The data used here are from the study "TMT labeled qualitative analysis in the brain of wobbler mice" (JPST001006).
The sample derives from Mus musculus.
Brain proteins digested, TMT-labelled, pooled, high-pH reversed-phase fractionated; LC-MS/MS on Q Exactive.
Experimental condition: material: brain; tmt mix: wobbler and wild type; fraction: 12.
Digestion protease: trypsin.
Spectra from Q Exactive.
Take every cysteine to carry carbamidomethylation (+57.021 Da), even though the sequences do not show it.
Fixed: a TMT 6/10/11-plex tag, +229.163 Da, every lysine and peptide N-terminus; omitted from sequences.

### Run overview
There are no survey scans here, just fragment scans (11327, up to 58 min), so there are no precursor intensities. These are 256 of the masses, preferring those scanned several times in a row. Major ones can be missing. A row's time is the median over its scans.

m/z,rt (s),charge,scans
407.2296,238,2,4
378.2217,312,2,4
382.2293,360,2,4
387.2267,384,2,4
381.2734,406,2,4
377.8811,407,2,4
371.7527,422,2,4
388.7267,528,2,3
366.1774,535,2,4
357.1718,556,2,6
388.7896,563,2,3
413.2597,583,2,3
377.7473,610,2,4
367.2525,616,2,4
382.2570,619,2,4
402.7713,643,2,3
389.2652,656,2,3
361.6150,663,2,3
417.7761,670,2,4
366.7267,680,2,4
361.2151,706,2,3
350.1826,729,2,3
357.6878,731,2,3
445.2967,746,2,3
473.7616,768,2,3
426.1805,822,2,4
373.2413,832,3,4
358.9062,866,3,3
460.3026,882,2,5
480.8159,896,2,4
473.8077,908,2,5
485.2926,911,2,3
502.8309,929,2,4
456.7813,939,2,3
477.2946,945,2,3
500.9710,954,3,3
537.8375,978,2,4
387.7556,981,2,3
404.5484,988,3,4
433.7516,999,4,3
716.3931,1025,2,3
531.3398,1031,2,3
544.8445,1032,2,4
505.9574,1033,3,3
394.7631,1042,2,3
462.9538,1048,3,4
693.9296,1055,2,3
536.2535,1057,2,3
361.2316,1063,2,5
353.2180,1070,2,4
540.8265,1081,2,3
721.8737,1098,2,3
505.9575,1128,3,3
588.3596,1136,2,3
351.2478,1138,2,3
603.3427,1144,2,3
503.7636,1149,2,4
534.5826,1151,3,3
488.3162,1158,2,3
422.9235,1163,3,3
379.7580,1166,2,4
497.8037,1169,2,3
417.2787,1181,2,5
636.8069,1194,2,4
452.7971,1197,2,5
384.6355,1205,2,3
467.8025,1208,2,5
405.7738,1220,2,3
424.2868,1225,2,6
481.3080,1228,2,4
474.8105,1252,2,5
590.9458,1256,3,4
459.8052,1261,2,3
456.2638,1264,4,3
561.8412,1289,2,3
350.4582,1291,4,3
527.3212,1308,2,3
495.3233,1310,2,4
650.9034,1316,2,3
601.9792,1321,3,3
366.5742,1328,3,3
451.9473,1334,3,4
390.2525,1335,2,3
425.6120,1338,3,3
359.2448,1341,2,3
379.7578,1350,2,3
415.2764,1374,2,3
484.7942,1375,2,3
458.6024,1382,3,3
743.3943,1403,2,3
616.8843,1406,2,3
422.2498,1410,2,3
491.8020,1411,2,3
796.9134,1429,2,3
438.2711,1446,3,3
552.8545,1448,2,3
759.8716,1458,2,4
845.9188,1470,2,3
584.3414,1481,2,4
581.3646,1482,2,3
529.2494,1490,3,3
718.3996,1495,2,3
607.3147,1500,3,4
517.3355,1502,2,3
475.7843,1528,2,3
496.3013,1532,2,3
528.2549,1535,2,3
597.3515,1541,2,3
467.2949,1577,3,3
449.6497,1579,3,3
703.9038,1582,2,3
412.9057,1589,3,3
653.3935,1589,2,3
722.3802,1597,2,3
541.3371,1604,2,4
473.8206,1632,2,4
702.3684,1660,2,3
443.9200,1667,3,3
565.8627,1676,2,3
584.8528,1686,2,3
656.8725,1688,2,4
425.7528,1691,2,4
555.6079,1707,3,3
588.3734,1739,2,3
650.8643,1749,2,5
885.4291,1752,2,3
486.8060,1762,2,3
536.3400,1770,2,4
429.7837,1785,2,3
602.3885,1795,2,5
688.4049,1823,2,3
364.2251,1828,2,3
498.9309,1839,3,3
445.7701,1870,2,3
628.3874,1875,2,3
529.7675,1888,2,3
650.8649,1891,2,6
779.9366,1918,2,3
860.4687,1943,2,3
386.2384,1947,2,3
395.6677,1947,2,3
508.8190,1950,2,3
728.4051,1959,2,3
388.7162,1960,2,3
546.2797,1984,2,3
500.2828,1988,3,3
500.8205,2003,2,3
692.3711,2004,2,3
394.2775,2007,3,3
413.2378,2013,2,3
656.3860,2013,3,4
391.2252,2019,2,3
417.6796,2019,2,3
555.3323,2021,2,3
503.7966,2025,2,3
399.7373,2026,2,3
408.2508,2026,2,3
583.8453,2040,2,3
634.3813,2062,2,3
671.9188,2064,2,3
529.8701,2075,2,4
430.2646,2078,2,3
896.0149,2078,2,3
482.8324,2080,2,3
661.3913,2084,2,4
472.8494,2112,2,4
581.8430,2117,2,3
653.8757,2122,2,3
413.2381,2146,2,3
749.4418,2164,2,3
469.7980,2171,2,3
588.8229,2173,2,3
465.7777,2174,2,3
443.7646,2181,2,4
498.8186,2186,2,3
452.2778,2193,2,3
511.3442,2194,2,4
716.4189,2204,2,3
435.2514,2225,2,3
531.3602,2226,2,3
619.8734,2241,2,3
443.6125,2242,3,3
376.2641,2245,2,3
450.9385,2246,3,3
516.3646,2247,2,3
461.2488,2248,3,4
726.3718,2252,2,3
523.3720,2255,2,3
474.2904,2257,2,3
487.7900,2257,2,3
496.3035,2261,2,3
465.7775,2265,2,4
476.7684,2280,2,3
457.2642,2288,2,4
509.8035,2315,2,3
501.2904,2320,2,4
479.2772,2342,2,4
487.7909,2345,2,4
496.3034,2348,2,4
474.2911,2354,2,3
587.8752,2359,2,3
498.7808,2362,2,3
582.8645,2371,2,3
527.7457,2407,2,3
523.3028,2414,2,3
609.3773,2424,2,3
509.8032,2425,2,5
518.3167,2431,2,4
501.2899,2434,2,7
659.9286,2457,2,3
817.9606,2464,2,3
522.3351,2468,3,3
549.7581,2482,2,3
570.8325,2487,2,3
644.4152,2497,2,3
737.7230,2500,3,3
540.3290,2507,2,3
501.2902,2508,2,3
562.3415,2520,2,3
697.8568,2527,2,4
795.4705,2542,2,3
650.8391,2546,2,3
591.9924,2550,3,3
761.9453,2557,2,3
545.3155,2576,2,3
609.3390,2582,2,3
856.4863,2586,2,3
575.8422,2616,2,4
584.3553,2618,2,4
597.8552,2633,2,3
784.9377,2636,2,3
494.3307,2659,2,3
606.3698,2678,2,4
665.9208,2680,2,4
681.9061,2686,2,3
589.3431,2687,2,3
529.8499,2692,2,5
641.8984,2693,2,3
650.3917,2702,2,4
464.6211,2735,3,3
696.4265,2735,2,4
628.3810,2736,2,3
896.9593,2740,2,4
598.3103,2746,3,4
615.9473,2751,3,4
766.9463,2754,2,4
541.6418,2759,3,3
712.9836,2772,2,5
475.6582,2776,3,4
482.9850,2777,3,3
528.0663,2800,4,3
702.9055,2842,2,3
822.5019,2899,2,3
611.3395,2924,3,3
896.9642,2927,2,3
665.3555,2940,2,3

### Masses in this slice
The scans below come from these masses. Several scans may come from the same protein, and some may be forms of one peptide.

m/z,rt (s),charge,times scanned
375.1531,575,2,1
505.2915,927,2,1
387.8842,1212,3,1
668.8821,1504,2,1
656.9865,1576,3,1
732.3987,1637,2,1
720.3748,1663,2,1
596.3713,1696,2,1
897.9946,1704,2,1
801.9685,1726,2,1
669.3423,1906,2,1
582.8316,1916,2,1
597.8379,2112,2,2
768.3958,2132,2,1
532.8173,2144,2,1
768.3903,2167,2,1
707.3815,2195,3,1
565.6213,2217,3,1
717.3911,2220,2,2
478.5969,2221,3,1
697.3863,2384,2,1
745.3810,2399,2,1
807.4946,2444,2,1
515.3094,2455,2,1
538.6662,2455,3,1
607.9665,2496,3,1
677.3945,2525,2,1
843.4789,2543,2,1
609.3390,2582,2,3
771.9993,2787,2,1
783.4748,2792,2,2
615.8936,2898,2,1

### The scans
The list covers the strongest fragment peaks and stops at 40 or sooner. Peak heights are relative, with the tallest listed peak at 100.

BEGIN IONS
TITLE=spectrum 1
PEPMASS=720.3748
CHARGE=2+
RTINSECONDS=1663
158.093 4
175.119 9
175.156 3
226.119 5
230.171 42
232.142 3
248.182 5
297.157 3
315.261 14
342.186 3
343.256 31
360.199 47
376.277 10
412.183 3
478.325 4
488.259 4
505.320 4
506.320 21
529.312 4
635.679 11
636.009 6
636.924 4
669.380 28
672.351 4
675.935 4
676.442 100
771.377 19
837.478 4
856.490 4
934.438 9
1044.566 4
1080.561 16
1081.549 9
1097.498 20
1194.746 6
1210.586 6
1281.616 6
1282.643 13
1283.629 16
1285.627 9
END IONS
Candidate sequences:
1. LYYPAQDQGR (99%)
From: Platelet-activating factor acetylhydrolase (Pla2g7, Q60963)
Interpreted peaks: 158.093 = y1-NH3; 175.119 = y1; 230.171 = tag ion; 232.142 = y2; 297.157 = int. PAQ; 315.261 = a1; 343.256 = b1; 360.199 = y3; 412.183 = int. PAQD; 478.325 = a2; 506.320 = b2; 669.380 = b3; 771.377 = y7; 837.478 = b5; 934.438 = y8; 1080.561 = b7; 1097.498 = y9

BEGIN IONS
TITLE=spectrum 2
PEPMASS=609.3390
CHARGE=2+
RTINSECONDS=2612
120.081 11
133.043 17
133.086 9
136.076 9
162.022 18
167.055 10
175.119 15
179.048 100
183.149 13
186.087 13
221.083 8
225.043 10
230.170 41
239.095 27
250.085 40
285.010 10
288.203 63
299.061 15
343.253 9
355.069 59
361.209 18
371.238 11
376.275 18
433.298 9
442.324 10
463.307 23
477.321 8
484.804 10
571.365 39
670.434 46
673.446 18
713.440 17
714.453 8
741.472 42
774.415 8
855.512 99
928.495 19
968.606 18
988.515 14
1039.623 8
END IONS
Candidate sequences:
1. LVEVANLAC (99%)
From: Catenin alpha-2 (Ctnna2, Q61301) (or a close relative)
Interpreted peaks: 133.043 = imm C(cam); 179.048 = y1; 186.087 = int. AN; 230.170 = tag ion; 250.085 = y2; 343.253 = b1; 442.324 = b2; 571.365 = b3; 670.434 = b4; 741.472 = b5; 855.512 = b6; 968.606 = b7

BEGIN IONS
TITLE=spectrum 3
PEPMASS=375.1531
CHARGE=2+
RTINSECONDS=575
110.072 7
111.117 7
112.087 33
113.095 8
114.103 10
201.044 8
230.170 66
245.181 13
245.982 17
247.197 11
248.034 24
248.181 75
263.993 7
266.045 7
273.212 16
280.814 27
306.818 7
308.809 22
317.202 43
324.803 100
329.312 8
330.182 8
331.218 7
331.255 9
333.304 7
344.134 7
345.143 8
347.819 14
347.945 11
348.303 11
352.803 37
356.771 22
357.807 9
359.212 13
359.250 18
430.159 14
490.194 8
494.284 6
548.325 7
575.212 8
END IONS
Candidate sequences: not identified

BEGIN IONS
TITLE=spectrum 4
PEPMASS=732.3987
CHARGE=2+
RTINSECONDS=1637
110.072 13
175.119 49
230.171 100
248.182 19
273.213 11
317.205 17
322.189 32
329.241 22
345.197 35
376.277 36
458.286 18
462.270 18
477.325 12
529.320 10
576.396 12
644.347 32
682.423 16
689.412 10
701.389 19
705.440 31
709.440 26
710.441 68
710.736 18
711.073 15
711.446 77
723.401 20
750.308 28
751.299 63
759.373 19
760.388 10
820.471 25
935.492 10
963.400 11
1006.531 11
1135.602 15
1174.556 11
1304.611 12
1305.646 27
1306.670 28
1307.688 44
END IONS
Candidate sequences:
1. DIADDEVTK (99%)
From: Nesprin-1 (Syne1, Q6ZWR6)
Interpreted peaks: 230.171 = tag ion; 317.205 = a1; 345.197 = b1; 376.277 = y1; 458.286 = b2; 477.325 = y2; 529.320 = b3; 576.396 = y3; 644.347 = b4; 705.440 = y4; 723.401 = precursor-H2O++; 759.373 = b5; 820.471 = y5; 935.492 = y6; 1006.531 = y7

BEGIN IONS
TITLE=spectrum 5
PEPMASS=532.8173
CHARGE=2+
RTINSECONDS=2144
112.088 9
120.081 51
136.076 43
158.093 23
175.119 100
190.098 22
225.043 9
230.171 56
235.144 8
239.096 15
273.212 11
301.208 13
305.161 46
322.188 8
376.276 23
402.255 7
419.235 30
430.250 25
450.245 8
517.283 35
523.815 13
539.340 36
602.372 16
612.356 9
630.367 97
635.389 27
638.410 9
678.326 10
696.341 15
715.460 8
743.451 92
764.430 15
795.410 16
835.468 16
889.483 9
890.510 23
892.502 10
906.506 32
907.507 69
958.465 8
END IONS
Candidate sequences:
1. AESLIFR (99%)
From: S-methyl-5'-thioadenosine phosphorylase (Mtap, Q9CQ65)
Interpreted peaks: 112.088 = imm R-NH3; 120.081 = imm F; 158.093 = y1-NH3; 175.119 = y1; 230.171 = tag ion; 273.212 = a1; 301.208 = b1; 305.161 = y2-NH3; 322.188 = y2; 402.255 = a2; 430.250 = b2; 517.283 = b3; 523.815 = precursor-H2O++; 602.372 = a4; 612.356 = b4-H2O; 630.367 = b4; 635.389 = y5; 715.460 = a5; 743.451 = b5; 764.430 = y6

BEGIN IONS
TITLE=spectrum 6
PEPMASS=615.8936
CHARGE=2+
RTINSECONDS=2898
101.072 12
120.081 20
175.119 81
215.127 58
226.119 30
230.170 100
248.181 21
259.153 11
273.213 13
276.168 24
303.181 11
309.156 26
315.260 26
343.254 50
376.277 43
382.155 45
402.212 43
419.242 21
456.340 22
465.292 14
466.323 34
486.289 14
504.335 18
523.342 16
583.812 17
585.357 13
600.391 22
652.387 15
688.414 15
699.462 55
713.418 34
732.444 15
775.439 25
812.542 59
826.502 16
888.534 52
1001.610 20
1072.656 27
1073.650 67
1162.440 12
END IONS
Candidate sequences:
1. LLSGVLPFR (99%)
From: Nesprin-1 (Syne1, Q6ZWR6)
Interpreted peaks: 120.081 = imm F; 175.119 = y1; 230.170 = tag ion; 315.260 = a1; 343.254 = b1; 402.212 = y3-NH3; 419.242 = y3; 456.340 = b2; 600.391 = b4; 688.414 = y6; 699.462 = b5; 775.439 = y7; 812.542 = b6; 888.534 = y8

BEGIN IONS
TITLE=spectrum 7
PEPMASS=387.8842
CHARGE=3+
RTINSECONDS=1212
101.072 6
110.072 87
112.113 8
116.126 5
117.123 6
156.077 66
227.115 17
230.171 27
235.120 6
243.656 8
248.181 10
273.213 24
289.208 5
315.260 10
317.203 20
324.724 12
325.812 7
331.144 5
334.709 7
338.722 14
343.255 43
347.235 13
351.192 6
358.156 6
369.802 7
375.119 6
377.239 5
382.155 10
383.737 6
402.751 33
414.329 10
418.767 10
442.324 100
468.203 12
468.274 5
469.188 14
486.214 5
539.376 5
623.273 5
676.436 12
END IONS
Candidate sequences:
1. LVPHQMAH (99%)
From: Cytochrome c oxidase subunit 5B, mitochondrial (Cox5b, P19536)
Interpreted peaks: 101.072 = imm Q; 110.072 = imm H; 156.077 = y1; 227.115 = y2; 230.171 = tag ion; 235.120 = int. PH; 315.260 = a1; 331.144 = int. QMA; 338.722 = b4++; 343.255 = b1; 358.156 = y3; 402.751 = b5++; 414.329 = a2; 442.324 = b2; 468.203 = y4-H2O; 468.274 = b6++; 469.188 = y4-NH3; 486.214 = y4; 539.376 = b3; 623.273 = y5; 676.436 = b4

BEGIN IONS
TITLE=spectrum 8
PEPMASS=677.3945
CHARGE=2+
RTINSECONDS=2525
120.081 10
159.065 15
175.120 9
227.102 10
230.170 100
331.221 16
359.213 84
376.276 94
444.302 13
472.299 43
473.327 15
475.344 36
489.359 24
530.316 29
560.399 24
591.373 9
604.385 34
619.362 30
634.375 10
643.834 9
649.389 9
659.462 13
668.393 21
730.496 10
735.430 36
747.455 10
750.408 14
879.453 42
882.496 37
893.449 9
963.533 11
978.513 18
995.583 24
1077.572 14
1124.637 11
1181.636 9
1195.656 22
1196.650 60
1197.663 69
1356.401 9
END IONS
Candidate sequences:
1. ELFMEVK (99%)
From: Nesprin-1 (Syne1, Q6ZWR6)
Interpreted peaks: 120.081 = imm F; 230.170 = tag ion; 331.221 = a1; 359.213 = b1; 376.276 = y1; 444.302 = a2; 472.299 = b2; 475.344 = y2; 591.373 = a3; 604.385 = y3; 619.362 = b3; 668.393 = precursor-H2O++; 735.430 = y4; 750.408 = b4; 879.453 = b5; 882.496 = y5; 978.513 = b6; 995.583 = y6

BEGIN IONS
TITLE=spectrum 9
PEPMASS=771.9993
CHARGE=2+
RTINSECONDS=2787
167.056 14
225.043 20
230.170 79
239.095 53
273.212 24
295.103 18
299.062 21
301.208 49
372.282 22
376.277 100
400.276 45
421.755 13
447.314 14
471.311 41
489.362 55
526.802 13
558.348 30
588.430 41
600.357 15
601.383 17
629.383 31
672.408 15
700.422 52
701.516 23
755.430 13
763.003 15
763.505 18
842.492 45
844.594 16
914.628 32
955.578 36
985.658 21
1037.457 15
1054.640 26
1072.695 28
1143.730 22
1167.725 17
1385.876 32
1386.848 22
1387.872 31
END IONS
Candidate sequences:
1. AVASAAAALVLK (99%)
From: Talin-1 (Tln1, P26039)
Interpreted peaks: 230.170 = tag ion; 273.212 = a1; 301.208 = b1; 372.282 = a2; 376.277 = y1; 400.276 = b2; 471.311 = b3; 489.362 = y2; 558.348 = b4; 588.430 = y3; 629.383 = b5; 700.422 = b6; 701.516 = y4; 763.003 = precursor-H2O++; 763.505 = precursor-H2O++ iso1; 842.492 = b8; 914.628 = y7; 955.578 = b9; 985.658 = y8; 1054.640 = b10; 1072.695 = y9; 1143.730 = y10; 1167.725 = b11

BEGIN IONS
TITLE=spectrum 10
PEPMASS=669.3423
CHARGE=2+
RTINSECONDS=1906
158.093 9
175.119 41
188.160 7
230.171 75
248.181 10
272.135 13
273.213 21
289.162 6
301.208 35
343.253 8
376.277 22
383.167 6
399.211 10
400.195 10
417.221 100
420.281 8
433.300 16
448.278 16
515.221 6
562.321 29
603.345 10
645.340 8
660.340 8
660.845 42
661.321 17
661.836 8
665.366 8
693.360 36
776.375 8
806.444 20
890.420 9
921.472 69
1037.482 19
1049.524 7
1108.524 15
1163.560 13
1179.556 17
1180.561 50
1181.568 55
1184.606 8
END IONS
Candidate sequences:
1. AFNMIDQNR (99%)
From: Myosin regulatory light chain 12B (Myl12b, Q3THE2) (or a close relative)
Interpreted peaks: 158.093 = y1-NH3; 175.119 = y1; 230.171 = tag ion; 272.135 = y2-NH3; 273.213 = a1; 289.162 = y2; 301.208 = b1; 399.211 = y3-H2O; 400.195 = y3-NH3; 417.221 = y3; 420.281 = a2; 448.278 = b2; 515.221 = y4-NH3; 562.321 = b3; 645.340 = y5; 660.340 = precursor-H2O++; 665.366 = a4; 693.360 = b4; 776.375 = y6; 806.444 = b5; 890.420 = y7; 921.472 = b6; 1037.482 = y8; 1049.524 = b7; 1163.560 = b8

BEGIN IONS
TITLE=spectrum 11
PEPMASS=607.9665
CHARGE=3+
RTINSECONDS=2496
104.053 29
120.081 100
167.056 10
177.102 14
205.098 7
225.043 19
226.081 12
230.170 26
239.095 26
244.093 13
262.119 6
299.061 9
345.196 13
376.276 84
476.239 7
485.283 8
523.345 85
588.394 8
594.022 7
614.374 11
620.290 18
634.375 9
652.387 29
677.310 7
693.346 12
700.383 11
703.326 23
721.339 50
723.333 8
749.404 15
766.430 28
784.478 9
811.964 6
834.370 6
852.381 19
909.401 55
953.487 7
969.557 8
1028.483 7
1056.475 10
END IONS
Candidate sequences:
1. DMSGTMGFNEFK (99%)
From: Sorcin (Sri, Q6P069)
Interpreted peaks: 104.053 = imm M; 120.081 = imm F; 177.102 = int. GF-CO; 205.098 = int. GF; 226.081 = int. NE-H2O; 230.170 = tag ion; 244.093 = int. NE; 262.119 = int. FN; 345.196 = b1; 376.276 = y1; 476.239 = b2; 523.345 = y2; 620.290 = b4; 634.375 = y3-H2O; 652.387 = y3; 693.346 = a5; 703.326 = b5-H2O; 721.339 = b5; 749.404 = y4-NH3; 766.430 = y4; 834.370 = b6-H2O; 852.381 = b6; 909.401 = b7; 953.487 = y6-NH3; 1056.475 = b8

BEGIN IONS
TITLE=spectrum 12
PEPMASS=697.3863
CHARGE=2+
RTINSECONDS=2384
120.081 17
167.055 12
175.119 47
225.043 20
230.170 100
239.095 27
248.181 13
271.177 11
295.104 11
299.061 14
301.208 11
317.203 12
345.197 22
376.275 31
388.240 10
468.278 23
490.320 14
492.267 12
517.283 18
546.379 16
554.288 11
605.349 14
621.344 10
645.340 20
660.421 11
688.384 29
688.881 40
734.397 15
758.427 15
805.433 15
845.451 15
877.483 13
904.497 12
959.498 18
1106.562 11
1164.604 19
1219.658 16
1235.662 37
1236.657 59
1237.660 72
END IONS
Candidate sequences:
1. SAEQLSNFLR (99%)
From: Protein furry homolog (Fry, E9Q8I9)
Interpreted peaks: 120.081 = imm F; 175.119 = y1; 230.170 = tag ion; 271.177 = y2-NH3; 317.203 = b1; 388.240 = b2; 517.283 = b3; 645.340 = b4; 688.384 = precursor-H2O++; 688.881 = precursor-NH3++; 758.427 = b5; 845.451 = b6; 877.483 = y7; 959.498 = b7; 1106.562 = b8; 1219.658 = b9
Probably co-isolated: DFLEAVNK [z=2] - 376.275 = y1; 490.320 = y2; 492.267 = b2; 605.349 = b3; 660.421 = y4; 734.397 = b4; 805.433 = b5; 904.497 = b6

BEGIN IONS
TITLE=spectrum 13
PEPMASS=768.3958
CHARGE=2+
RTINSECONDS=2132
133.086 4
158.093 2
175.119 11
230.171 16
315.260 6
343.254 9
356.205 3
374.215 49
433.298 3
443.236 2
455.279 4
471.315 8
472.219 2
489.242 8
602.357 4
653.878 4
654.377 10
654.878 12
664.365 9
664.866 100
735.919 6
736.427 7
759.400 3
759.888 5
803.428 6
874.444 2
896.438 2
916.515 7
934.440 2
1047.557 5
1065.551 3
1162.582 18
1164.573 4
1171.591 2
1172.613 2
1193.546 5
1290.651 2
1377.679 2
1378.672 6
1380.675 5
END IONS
Candidate sequences:
1. IQMSNLMN[+0.9840]QAR (99%)
From: V-type proton ATPase subunit E 1 (Atp6v1e1, P50518)
Interpreted peaks: 158.093 = y1-NH3; 175.119 = y1; 230.171 = tag ion; 315.260 = a1; 343.254 = b1; 356.205 = y3-H2O; 374.215 = y3; 471.315 = b2; 472.219 = y4-NH3; 489.242 = y4; 602.357 = b3; 759.400 = precursor-H2O++; 759.888 = precursor-NH3++; 803.428 = b5; 916.515 = b6; 934.440 = y8; 1047.557 = b7; 1162.582 = b8; 1193.546 = y10; 1290.651 = b9

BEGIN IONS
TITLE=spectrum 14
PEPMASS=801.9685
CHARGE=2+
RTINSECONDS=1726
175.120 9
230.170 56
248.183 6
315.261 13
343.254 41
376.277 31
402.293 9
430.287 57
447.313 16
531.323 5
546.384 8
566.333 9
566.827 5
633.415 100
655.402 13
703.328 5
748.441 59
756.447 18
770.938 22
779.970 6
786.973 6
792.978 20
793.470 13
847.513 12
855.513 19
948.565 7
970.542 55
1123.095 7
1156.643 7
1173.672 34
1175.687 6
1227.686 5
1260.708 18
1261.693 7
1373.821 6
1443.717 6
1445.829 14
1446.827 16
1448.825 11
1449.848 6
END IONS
Candidate sequences:
1. LSPQTVN[+0.9840]SVAK (99%)
From: Sorcin (Sri, Q6P069)
Interpreted peaks: 230.170 = tag ion; 315.261 = a1; 343.254 = b1; 376.277 = y1; 402.293 = a2; 430.287 = b2; 447.313 = y2; 546.384 = y3; 633.415 = y4; 655.402 = b4; 748.441 = y5; 756.447 = b5; 792.978 = precursor-H2O++; 793.470 = precursor-NH3++; 847.513 = y6; 855.513 = b6; 948.565 = y7; 970.542 = b7; 1156.643 = b9; 1173.672 = y9; 1227.686 = b10; 1260.708 = y10

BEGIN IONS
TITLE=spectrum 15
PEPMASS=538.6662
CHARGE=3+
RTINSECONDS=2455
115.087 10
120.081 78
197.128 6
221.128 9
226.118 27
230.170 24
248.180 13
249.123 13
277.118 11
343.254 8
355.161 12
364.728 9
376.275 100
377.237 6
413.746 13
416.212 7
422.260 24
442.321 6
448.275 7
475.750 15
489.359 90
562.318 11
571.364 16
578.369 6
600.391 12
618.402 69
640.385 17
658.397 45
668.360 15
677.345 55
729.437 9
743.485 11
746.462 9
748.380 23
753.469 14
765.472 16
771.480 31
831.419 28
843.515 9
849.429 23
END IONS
Candidate sequences:
1. LVESLPQEIK (99%)
From: Large ribosomal subunit protein bL12m (Mrpl12, Q9DB15)
Interpreted peaks: 226.118 = int. PQ; 230.170 = tag ion; 343.254 = b1; 355.161 = int. PQE; 364.728 = y4-H2O++; 376.275 = y1; 413.746 = y5-NH3++; 422.260 = y5++; 442.321 = b2; 489.359 = y2; 571.364 = b3; 600.391 = y3-H2O; 618.402 = y3; 640.385 = b4-H2O; 658.397 = b4; 729.437 = y4-NH3; 743.485 = a5; 746.462 = y4; 753.469 = b5-H2O; 771.480 = b5; 843.515 = y5

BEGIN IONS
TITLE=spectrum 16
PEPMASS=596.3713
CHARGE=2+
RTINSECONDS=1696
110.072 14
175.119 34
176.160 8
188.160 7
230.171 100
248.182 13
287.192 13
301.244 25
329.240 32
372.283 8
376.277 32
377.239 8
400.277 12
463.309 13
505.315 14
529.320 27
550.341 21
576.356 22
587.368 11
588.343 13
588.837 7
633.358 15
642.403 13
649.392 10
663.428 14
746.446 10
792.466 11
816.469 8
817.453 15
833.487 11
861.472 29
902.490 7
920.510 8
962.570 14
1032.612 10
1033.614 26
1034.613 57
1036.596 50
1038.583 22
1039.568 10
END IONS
Candidate sequences:
1. GLEISSK (99%)
From: Trafficking protein particle complex subunit 9 (Trappc9, Q3U0M1)
Interpreted peaks: 230.171 = tag ion; 287.192 = b1; 372.283 = a2; 376.277 = y1; 400.277 = b2; 463.309 = y2; 529.320 = b3; 550.341 = y3; 587.368 = precursor-H2O++; 642.403 = b4; 663.428 = y4; 792.466 = y5; 816.469 = b6

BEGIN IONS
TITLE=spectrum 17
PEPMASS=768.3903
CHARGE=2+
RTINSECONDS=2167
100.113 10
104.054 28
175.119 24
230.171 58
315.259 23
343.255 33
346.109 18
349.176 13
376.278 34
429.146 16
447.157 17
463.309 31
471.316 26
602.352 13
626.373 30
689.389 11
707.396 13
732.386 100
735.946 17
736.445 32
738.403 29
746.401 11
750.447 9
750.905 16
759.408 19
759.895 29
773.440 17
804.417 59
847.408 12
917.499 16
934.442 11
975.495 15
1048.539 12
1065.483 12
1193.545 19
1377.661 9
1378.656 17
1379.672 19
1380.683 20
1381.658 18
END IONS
The same precursor as scan 13. A modification may sit on another residue here, which would move the fragments between the two sites. Shared peaks include that scan's b1, b2, b3, y1, y8 and y10.
Candidate sequences:
1. IQMSN[+0.9840]LMNQAR (99%)
From: V-type proton ATPase subunit E 1 (Atp6v1e1, P50518)
Interpreted peaks: 104.054 = imm M; 175.119 = y1; 230.171 = tag ion; 315.259 = a1; 343.255 = b1; 471.316 = b2; 602.352 = b3; 689.389 = b4; 732.386 = y6; 759.895 = precursor-NH3++; 804.417 = b5; 847.408 = y7; 917.499 = b6; 934.442 = y8; 1048.539 = b7; 1065.483 = y9; 1193.545 = y10

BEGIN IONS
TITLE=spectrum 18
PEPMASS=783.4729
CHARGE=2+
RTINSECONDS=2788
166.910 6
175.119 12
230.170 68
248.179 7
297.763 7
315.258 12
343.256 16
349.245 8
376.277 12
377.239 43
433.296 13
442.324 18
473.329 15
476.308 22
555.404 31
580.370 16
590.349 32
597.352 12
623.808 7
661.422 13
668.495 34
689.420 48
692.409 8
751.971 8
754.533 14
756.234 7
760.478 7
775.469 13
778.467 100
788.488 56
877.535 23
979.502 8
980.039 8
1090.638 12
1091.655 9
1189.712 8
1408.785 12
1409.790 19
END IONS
Candidate sequences:
1. FVNVVPTFGK (99%)
From: Ubiquitin-like FUBI-ribosomal protein eS30 fusion protein (Fau, P62862)
Interpreted peaks: 230.170 = tag ion; 349.245 = a1; 376.277 = y1; 377.239 = b1; 433.296 = y2; 476.308 = b2; 580.370 = y3; 590.349 = b3; 661.422 = a4; 689.420 = b4; 778.467 = y5; 788.488 = b5; 877.535 = y6; 1090.638 = y8; 1189.712 = y9

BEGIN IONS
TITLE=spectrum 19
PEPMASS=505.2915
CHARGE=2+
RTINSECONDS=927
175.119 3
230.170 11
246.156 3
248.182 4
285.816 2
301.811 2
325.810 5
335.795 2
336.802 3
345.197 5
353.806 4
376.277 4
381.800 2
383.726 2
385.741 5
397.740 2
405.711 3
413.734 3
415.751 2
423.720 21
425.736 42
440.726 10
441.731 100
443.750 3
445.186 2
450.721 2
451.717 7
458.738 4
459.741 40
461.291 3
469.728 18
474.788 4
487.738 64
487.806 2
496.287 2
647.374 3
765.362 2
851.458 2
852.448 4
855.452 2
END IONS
Candidate sequences: no confident match

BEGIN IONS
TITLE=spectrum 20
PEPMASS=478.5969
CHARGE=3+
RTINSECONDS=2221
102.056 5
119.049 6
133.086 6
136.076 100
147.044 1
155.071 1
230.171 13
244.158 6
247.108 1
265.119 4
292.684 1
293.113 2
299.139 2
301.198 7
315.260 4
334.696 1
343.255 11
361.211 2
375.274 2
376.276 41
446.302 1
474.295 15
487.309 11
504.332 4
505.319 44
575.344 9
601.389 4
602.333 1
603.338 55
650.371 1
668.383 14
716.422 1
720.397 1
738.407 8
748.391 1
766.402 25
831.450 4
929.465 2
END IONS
Candidate sequences:
1. IMEYYEK (99%)
From: V-type proton ATPase subunit E 1 (Atp6v1e1, P50518)
Interpreted peaks: 102.056 = imm E; 136.076 = imm Y; 230.171 = tag ion; 244.158 = y2-H2O++; 265.119 = int. EY-CO; 293.113 = int. EY; 315.260 = a1; 334.696 = y3++; 343.255 = b1; 376.276 = y1; 446.302 = a2; 474.295 = b2; 487.309 = y2-H2O; 505.319 = y2; 575.344 = a3; 603.338 = b3; 650.371 = y3-H2O; 668.383 = y3; 738.407 = a4; 748.391 = b4-H2O; 766.402 = b4; 831.450 = y4; 929.465 = b5

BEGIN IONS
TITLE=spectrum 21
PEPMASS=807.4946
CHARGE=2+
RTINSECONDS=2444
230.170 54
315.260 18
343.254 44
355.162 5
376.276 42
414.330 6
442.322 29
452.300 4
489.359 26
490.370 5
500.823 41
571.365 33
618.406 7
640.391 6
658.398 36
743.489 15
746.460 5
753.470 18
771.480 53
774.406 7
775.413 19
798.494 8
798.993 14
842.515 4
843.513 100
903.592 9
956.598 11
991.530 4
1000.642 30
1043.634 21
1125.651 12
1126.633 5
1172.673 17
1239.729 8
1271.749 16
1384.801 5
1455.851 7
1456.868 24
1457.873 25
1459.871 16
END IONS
Same neutral mass as scan 15, at another charge and at about the same time. Shared peaks include scan 15's b3, b4, b5, y1, y2, y3, y4 and y5.
Candidate sequences:
1. LVESLPQEIK (99%)
From: Large ribosomal subunit protein bL12m (Mrpl12, Q9DB15)
Interpreted peaks: 230.170 = tag ion; 315.260 = a1; 343.254 = b1; 355.162 = int. PQE; 376.276 = y1; 414.330 = a2; 442.322 = b2; 489.359 = y2; 571.365 = b3; 618.406 = y3; 640.391 = b4-H2O; 658.398 = b4; 743.489 = a5; 746.460 = y4; 753.470 = b5-H2O; 771.480 = b5; 798.494 = precursor-H2O++; 798.993 = precursor-H2O++ iso1; 843.513 = y5; 956.598 = y6; 1043.634 = y7; 1172.673 = y8; 1271.749 = y9

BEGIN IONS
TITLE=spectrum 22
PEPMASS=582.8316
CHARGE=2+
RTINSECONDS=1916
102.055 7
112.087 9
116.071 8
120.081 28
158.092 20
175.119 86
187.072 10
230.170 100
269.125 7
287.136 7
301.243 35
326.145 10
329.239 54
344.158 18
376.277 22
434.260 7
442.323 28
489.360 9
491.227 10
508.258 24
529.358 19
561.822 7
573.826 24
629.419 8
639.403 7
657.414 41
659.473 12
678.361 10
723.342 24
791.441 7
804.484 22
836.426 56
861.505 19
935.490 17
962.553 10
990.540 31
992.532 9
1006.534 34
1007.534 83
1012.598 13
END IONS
Candidate sequences:
1. VLSQFGER (99%)
From: Nischarin (Nisch, Q80TM9)
Interpreted peaks: 102.055 = imm E; 112.087 = imm R-NH3; 120.081 = imm F; 158.092 = y1-NH3; 175.119 = y1; 187.072 = int. GE; 230.170 = tag ion; 287.136 = y2-NH3; 301.243 = a1; 329.239 = b1; 344.158 = y3-NH3; 442.323 = b2; 491.227 = y4-NH3; 529.358 = b3; 573.826 = precursor-H2O++; 629.419 = a4; 639.403 = b4-H2O; 657.414 = b4; 723.342 = y6; 804.484 = b5; 836.426 = y7; 861.505 = b6; 962.553 = a7; 990.540 = b7

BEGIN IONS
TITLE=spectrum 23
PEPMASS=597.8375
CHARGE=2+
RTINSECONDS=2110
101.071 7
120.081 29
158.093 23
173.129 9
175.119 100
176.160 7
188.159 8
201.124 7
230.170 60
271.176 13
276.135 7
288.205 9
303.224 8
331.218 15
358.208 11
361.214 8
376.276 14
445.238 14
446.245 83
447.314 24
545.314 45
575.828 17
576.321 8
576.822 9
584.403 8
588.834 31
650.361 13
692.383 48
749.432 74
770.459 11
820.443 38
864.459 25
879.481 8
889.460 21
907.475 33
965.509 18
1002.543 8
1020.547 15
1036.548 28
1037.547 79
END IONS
Candidate sequences:
1. TDVFQSLR (99%)
From: Cytoplasmic FMR1-interacting protein 2 (Cyfip2, Q5SQX6)
Interpreted peaks: 101.071 = imm Q; 120.081 = imm F; 158.093 = y1-NH3; 173.129 = int. SL-CO; 175.119 = y1; 201.124 = int. SL; 230.170 = tag ion; 271.176 = y2-NH3; 276.135 = int. FQ; 288.205 = y2; 303.224 = a1; 331.218 = b1; 358.208 = y3-NH3; 446.245 = b2; 545.314 = b3; 588.834 = precursor-H2O++; 650.361 = y5; 692.383 = b4; 749.432 = y6; 820.443 = b5; 864.459 = y7; 879.481 = a6; 889.460 = b6-H2O; 907.475 = b6; 1002.543 = b7-H2O

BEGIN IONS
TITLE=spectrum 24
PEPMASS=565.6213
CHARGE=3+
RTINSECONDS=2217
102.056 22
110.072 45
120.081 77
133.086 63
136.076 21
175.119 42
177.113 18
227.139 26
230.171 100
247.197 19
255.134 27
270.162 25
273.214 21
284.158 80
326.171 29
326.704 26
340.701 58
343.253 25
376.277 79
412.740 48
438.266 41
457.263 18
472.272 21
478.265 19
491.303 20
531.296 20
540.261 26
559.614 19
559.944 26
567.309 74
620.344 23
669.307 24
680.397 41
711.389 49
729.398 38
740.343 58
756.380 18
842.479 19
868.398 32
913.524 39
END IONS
Candidate sequences:
1. AHELFQAEMFSR (99%)
From: Nesprin-1 (Syne1, Q6ZWR6)
Interpreted peaks: 102.056 = imm E; 110.072 = imm H; 120.081 = imm F; 175.119 = y1; 230.171 = tag ion; 273.214 = a1; 284.158 = b3++; 340.701 = b4++; 438.266 = b2; 478.265 = b6++; 540.261 = y4; 559.614 = precursor-H2O+++; 559.944 = precursor-NH3+++; 567.309 = b3; 669.307 = y5; 680.397 = b4; 740.343 = y6; 868.398 = y7

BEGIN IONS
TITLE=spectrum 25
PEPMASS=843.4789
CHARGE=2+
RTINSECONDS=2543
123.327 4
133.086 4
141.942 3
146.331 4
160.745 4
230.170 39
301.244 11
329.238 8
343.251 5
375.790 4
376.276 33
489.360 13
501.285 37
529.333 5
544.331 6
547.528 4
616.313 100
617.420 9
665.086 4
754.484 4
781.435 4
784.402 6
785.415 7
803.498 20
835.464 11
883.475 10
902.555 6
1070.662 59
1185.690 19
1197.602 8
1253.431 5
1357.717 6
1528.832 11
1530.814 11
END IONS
Candidate sequences:
1. VGDDPAVWQLK (99%)
From: Talin-1 (Tln1, P26039)
Interpreted peaks: 230.170 = tag ion; 301.244 = a1; 329.238 = b1; 376.276 = y1; 489.360 = y2; 501.285 = b3; 616.313 = b4; 617.420 = y3; 784.402 = b6; 803.498 = y4; 883.475 = b7; 902.555 = y5; 1070.662 = y7; 1185.690 = y8; 1197.602 = b9; 1357.717 = y10

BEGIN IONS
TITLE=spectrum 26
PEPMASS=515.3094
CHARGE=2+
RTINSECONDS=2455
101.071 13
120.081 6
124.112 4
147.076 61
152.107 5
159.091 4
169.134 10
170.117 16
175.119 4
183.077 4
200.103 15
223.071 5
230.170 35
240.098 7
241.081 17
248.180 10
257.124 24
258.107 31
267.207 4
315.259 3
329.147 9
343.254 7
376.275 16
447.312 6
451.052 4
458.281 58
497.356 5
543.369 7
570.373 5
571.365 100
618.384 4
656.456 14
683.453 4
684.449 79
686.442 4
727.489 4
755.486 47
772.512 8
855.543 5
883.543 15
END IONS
Candidate sequences:
1. LDLIAQQ (98%)
From: V-type proton ATPase subunit E 1 (Atp6v1e1, P50518) (or a close relative)
Interpreted peaks: 101.071 = imm Q; 147.076 = y1; 200.103 = int. AQ; 230.170 = tag ion; 257.124 = y2-H2O; 258.107 = y2-NH3; 315.259 = a1; 329.147 = y3-NH3; 343.254 = b1; 458.281 = b2; 543.369 = a3; 571.365 = b3; 656.456 = a4; 684.449 = b4; 727.489 = a5; 755.486 = b5; 883.543 = b6

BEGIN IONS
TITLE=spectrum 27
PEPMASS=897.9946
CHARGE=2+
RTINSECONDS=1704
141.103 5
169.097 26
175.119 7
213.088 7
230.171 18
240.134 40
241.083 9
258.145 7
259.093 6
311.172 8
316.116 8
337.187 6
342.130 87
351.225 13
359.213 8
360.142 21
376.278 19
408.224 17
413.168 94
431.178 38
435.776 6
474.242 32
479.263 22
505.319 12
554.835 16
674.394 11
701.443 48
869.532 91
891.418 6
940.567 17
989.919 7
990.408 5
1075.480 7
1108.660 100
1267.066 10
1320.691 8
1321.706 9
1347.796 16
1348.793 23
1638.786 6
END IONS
Candidate sequences: no confident match

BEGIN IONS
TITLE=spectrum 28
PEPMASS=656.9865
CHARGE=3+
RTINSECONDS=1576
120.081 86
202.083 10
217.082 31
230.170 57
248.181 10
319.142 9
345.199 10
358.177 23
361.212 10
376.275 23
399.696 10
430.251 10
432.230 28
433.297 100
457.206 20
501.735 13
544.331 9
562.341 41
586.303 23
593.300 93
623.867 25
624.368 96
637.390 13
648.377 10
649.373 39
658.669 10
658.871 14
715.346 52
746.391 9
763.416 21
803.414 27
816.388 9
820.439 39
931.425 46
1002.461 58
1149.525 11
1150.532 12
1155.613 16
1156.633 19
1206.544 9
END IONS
Candidate sequences:
1. DSPGETDAFGNSEGK (99%)
From: Glutaminase kidney isoform, mitochondrial (Gls, D3Z7P3)
Interpreted peaks: 120.081 = imm F; 202.083 = int. NS; 217.082 = int. TD; 230.170 = tag ion; 319.142 = int. FGN; 345.199 = b1; 376.275 = y1; 432.230 = b2; 433.297 = y2; 544.331 = y3-H2O; 562.341 = y3; 586.303 = b4; 649.373 = y4; 715.346 = b5; 746.391 = y5-NH3; 763.416 = y5; 803.414 = y6-NH3; 816.388 = b6; 820.439 = y6; 931.425 = b7; 1002.461 = b8; 1149.525 = b9; 1150.532 = b9 iso1; 1206.544 = b10

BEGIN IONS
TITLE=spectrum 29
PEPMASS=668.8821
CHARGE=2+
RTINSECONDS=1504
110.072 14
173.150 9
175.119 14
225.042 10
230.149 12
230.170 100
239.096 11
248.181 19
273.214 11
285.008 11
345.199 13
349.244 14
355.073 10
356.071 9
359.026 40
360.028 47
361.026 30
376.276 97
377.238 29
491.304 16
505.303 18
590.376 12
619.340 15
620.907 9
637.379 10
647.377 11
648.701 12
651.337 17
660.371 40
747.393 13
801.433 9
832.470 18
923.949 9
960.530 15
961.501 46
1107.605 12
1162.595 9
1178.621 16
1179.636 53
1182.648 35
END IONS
Candidate sequences:
1. FQNQVDK (99%)
From: Choline-phosphate cytidylyltransferase B (Pcyt1b, Q811Q9)
Interpreted peaks: 230.170 = tag ion; 349.244 = a1; 376.276 = y1; 377.238 = b1; 491.304 = y2; 505.303 = b2; 590.376 = y3; 619.340 = b3; 660.371 = precursor-NH3++; 747.393 = b4; 832.470 = y5; 960.530 = y6; 961.501 = b6

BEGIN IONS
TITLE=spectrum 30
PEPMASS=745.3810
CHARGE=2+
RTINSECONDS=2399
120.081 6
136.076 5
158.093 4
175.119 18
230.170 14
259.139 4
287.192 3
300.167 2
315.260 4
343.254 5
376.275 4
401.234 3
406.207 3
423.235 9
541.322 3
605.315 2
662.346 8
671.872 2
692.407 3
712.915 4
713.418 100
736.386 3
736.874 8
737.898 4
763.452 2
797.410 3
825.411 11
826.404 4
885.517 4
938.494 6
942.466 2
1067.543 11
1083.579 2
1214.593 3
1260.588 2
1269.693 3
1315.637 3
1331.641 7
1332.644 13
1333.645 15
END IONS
Candidate sequences:
1. GNFNYIEFTR (99%)
From: Myosin regulatory light chain 12B (Myl12b, Q3THE2)
Interpreted peaks: 120.081 = imm F; 136.076 = imm Y; 158.093 = y1-NH3; 175.119 = y1; 230.170 = tag ion; 259.139 = y2-NH3; 287.192 = b1; 401.234 = b2; 406.207 = y3-NH3; 423.235 = y3; 662.346 = b4; 736.386 = precursor-H2O++; 736.874 = precursor-NH3++; 797.410 = a5; 825.411 = b5; 938.494 = b6; 942.466 = y7; 1067.543 = b7; 1214.593 = b8

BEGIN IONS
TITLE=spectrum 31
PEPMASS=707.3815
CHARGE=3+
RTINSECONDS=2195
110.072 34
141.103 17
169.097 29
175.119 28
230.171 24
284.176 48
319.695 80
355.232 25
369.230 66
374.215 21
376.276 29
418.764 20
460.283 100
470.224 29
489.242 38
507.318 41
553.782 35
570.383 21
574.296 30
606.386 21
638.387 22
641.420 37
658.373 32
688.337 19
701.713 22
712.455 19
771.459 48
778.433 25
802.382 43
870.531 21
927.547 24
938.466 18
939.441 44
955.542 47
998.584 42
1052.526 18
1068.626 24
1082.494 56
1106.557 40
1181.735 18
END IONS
Candidate sequences:
1. GIGLAAQDILHNNPSSQR (99%)
From: Magnesium transporter NIPA1 (Nipa1, Q8BHK1)
Interpreted peaks: 110.072 = imm H; 175.119 = y1; 230.171 = tag ion; 355.232 = int. IGLA; 470.224 = y8++; 570.383 = b4; 574.296 = y5; 641.420 = b5; 688.337 = y6; 701.713 = precursor-NH3+++; 712.455 = b6; 802.382 = y7; 927.547 = a8; 939.441 = y8; 955.542 = b8; 1052.526 = y9; 1068.626 = b9

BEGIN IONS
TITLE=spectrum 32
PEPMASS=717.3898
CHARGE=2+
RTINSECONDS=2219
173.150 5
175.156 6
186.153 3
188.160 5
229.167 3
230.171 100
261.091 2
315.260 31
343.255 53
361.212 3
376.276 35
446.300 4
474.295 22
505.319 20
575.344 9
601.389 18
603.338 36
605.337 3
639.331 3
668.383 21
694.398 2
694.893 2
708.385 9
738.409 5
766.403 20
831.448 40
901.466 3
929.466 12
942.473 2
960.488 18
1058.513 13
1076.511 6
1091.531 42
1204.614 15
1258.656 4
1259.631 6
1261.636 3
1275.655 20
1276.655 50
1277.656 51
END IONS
The same neutral mass as scan 20, in a different charge state and at about the same time. Shared peaks include that scan's b2, b3, b4, b5, y1, y2, y3 and y4.
Candidate sequences:
1. IMEYYEK (99%)
From: V-type proton ATPase subunit E 1 (Atp6v1e1, P50518)
Interpreted peaks: 230.171 = tag ion; 261.091 = int. ME; 315.260 = a1; 343.255 = b1; 376.276 = y1; 446.300 = a2; 474.295 = b2; 505.319 = y2; 575.344 = a3; 603.338 = b3; 668.383 = y3; 708.385 = precursor-H2O++; 738.409 = a4; 766.403 = b4; 831.448 = y4; 901.466 = a5; 929.466 = b5; 942.473 = y5-H2O; 960.488 = y5; 1058.513 = b6; 1091.531 = y6

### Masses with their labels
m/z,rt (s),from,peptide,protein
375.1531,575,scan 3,unlabelled,-
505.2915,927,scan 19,unlabelled,-
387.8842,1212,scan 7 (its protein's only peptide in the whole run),LVPHQMAH,Cox5b (rests on one peptide)
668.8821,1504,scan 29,FQNQVDK,Pcyt1b
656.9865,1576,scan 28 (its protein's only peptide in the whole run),DSPGETDAFGNSEGK,Gls (rests on one peptide)
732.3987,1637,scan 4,DIADDEVTK,Syne1
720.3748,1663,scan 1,LYYPAQDQGR,Pla2g7
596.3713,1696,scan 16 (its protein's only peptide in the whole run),GLEISSK,Trappc9 (rests on one peptide)
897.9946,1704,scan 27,unlabelled,-
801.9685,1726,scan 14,LSPQTVN[+0.9840]SVAK,Sri
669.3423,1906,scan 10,AFNMIDQNR,Myl12b (or a close relative)
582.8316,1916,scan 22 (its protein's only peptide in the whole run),VLSQFGER,Nisch (rests on one peptide)
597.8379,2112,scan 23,TDVFQSLR,Cyfip2
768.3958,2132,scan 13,IQMSNLMN[+0.9840]QAR,Atp6v1e1
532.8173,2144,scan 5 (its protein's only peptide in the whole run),AESLIFR,Mtap (rests on one peptide)
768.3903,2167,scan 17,IQMSN[+0.9840]LMNQAR,Atp6v1e1
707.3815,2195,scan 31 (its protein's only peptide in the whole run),GIGLAAQDILHNNPSSQR,Nipa1 (rests on one peptide)
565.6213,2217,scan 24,AHELFQAEMFSR,Syne1
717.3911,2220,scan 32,IMEYYEK,Atp6v1e1
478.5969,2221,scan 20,IMEYYEK,Atp6v1e1
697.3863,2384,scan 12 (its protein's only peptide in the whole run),SAEQLSNFLR,Fry (rests on one peptide)
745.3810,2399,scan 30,GNFNYIEFTR,Myl12b
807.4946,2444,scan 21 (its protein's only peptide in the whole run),LVESLPQEIK,Mrpl12 (rests on one peptide)
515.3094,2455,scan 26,LDLIAQQ,Atp6v1e1 (or a close relative)
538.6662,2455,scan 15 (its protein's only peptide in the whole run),LVESLPQEIK,Mrpl12 (rests on one peptide)
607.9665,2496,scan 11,DMSGTMGFNEFK,Sri
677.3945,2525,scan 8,ELFMEVK,Syne1
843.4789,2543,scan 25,VGDDPAVWQLK,Tln1
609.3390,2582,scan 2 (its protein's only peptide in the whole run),LVEVANLAC,Ctnna2 (or a close relative) (rests on one peptide)
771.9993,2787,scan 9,AVASAAAALVLK,Tln1
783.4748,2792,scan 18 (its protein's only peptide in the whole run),FVNVVPTFGK,Fau (rests on one peptide)
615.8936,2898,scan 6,LLSGVLPFR,Syne1

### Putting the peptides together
- Scans 4, 6, 8 and 24: 4 peptides of Nesprin-1 (Syne1, Q6ZWR6). These scans cover residues 692-698, 6335-6343, 7276-7284 and 7499-7510 of its 8799 residues.
- Scans 9 and 25: 2 peptides of Talin-1 (Tln1, P26039). These scans cover residues 674-685 and 2105-2115 of its 2541 residues.
- Scans 10 and 30: 2 peptides of Myosin regulatory light chain 12B (Myl12b, Q3THE2). These scans cover residues 37-45 and 152-161 of its 172 residues. 1 of the peptides could also come from a close relative.
- Scans 11 and 14: 2 peptides of Sorcin (Sri, Q6P069). These scans cover residues 85-96 and 136-146 of its 198 residues.
- Scans 13, 17, 20, 26 and 32: 3 peptides of V-type proton ATPase subunit E 1 (Atp6v1e1, P50518). These scans cover residues 53-59, 70-80 and 200-206 of its 226 residues. 1 of the peptides could also come from a close relative.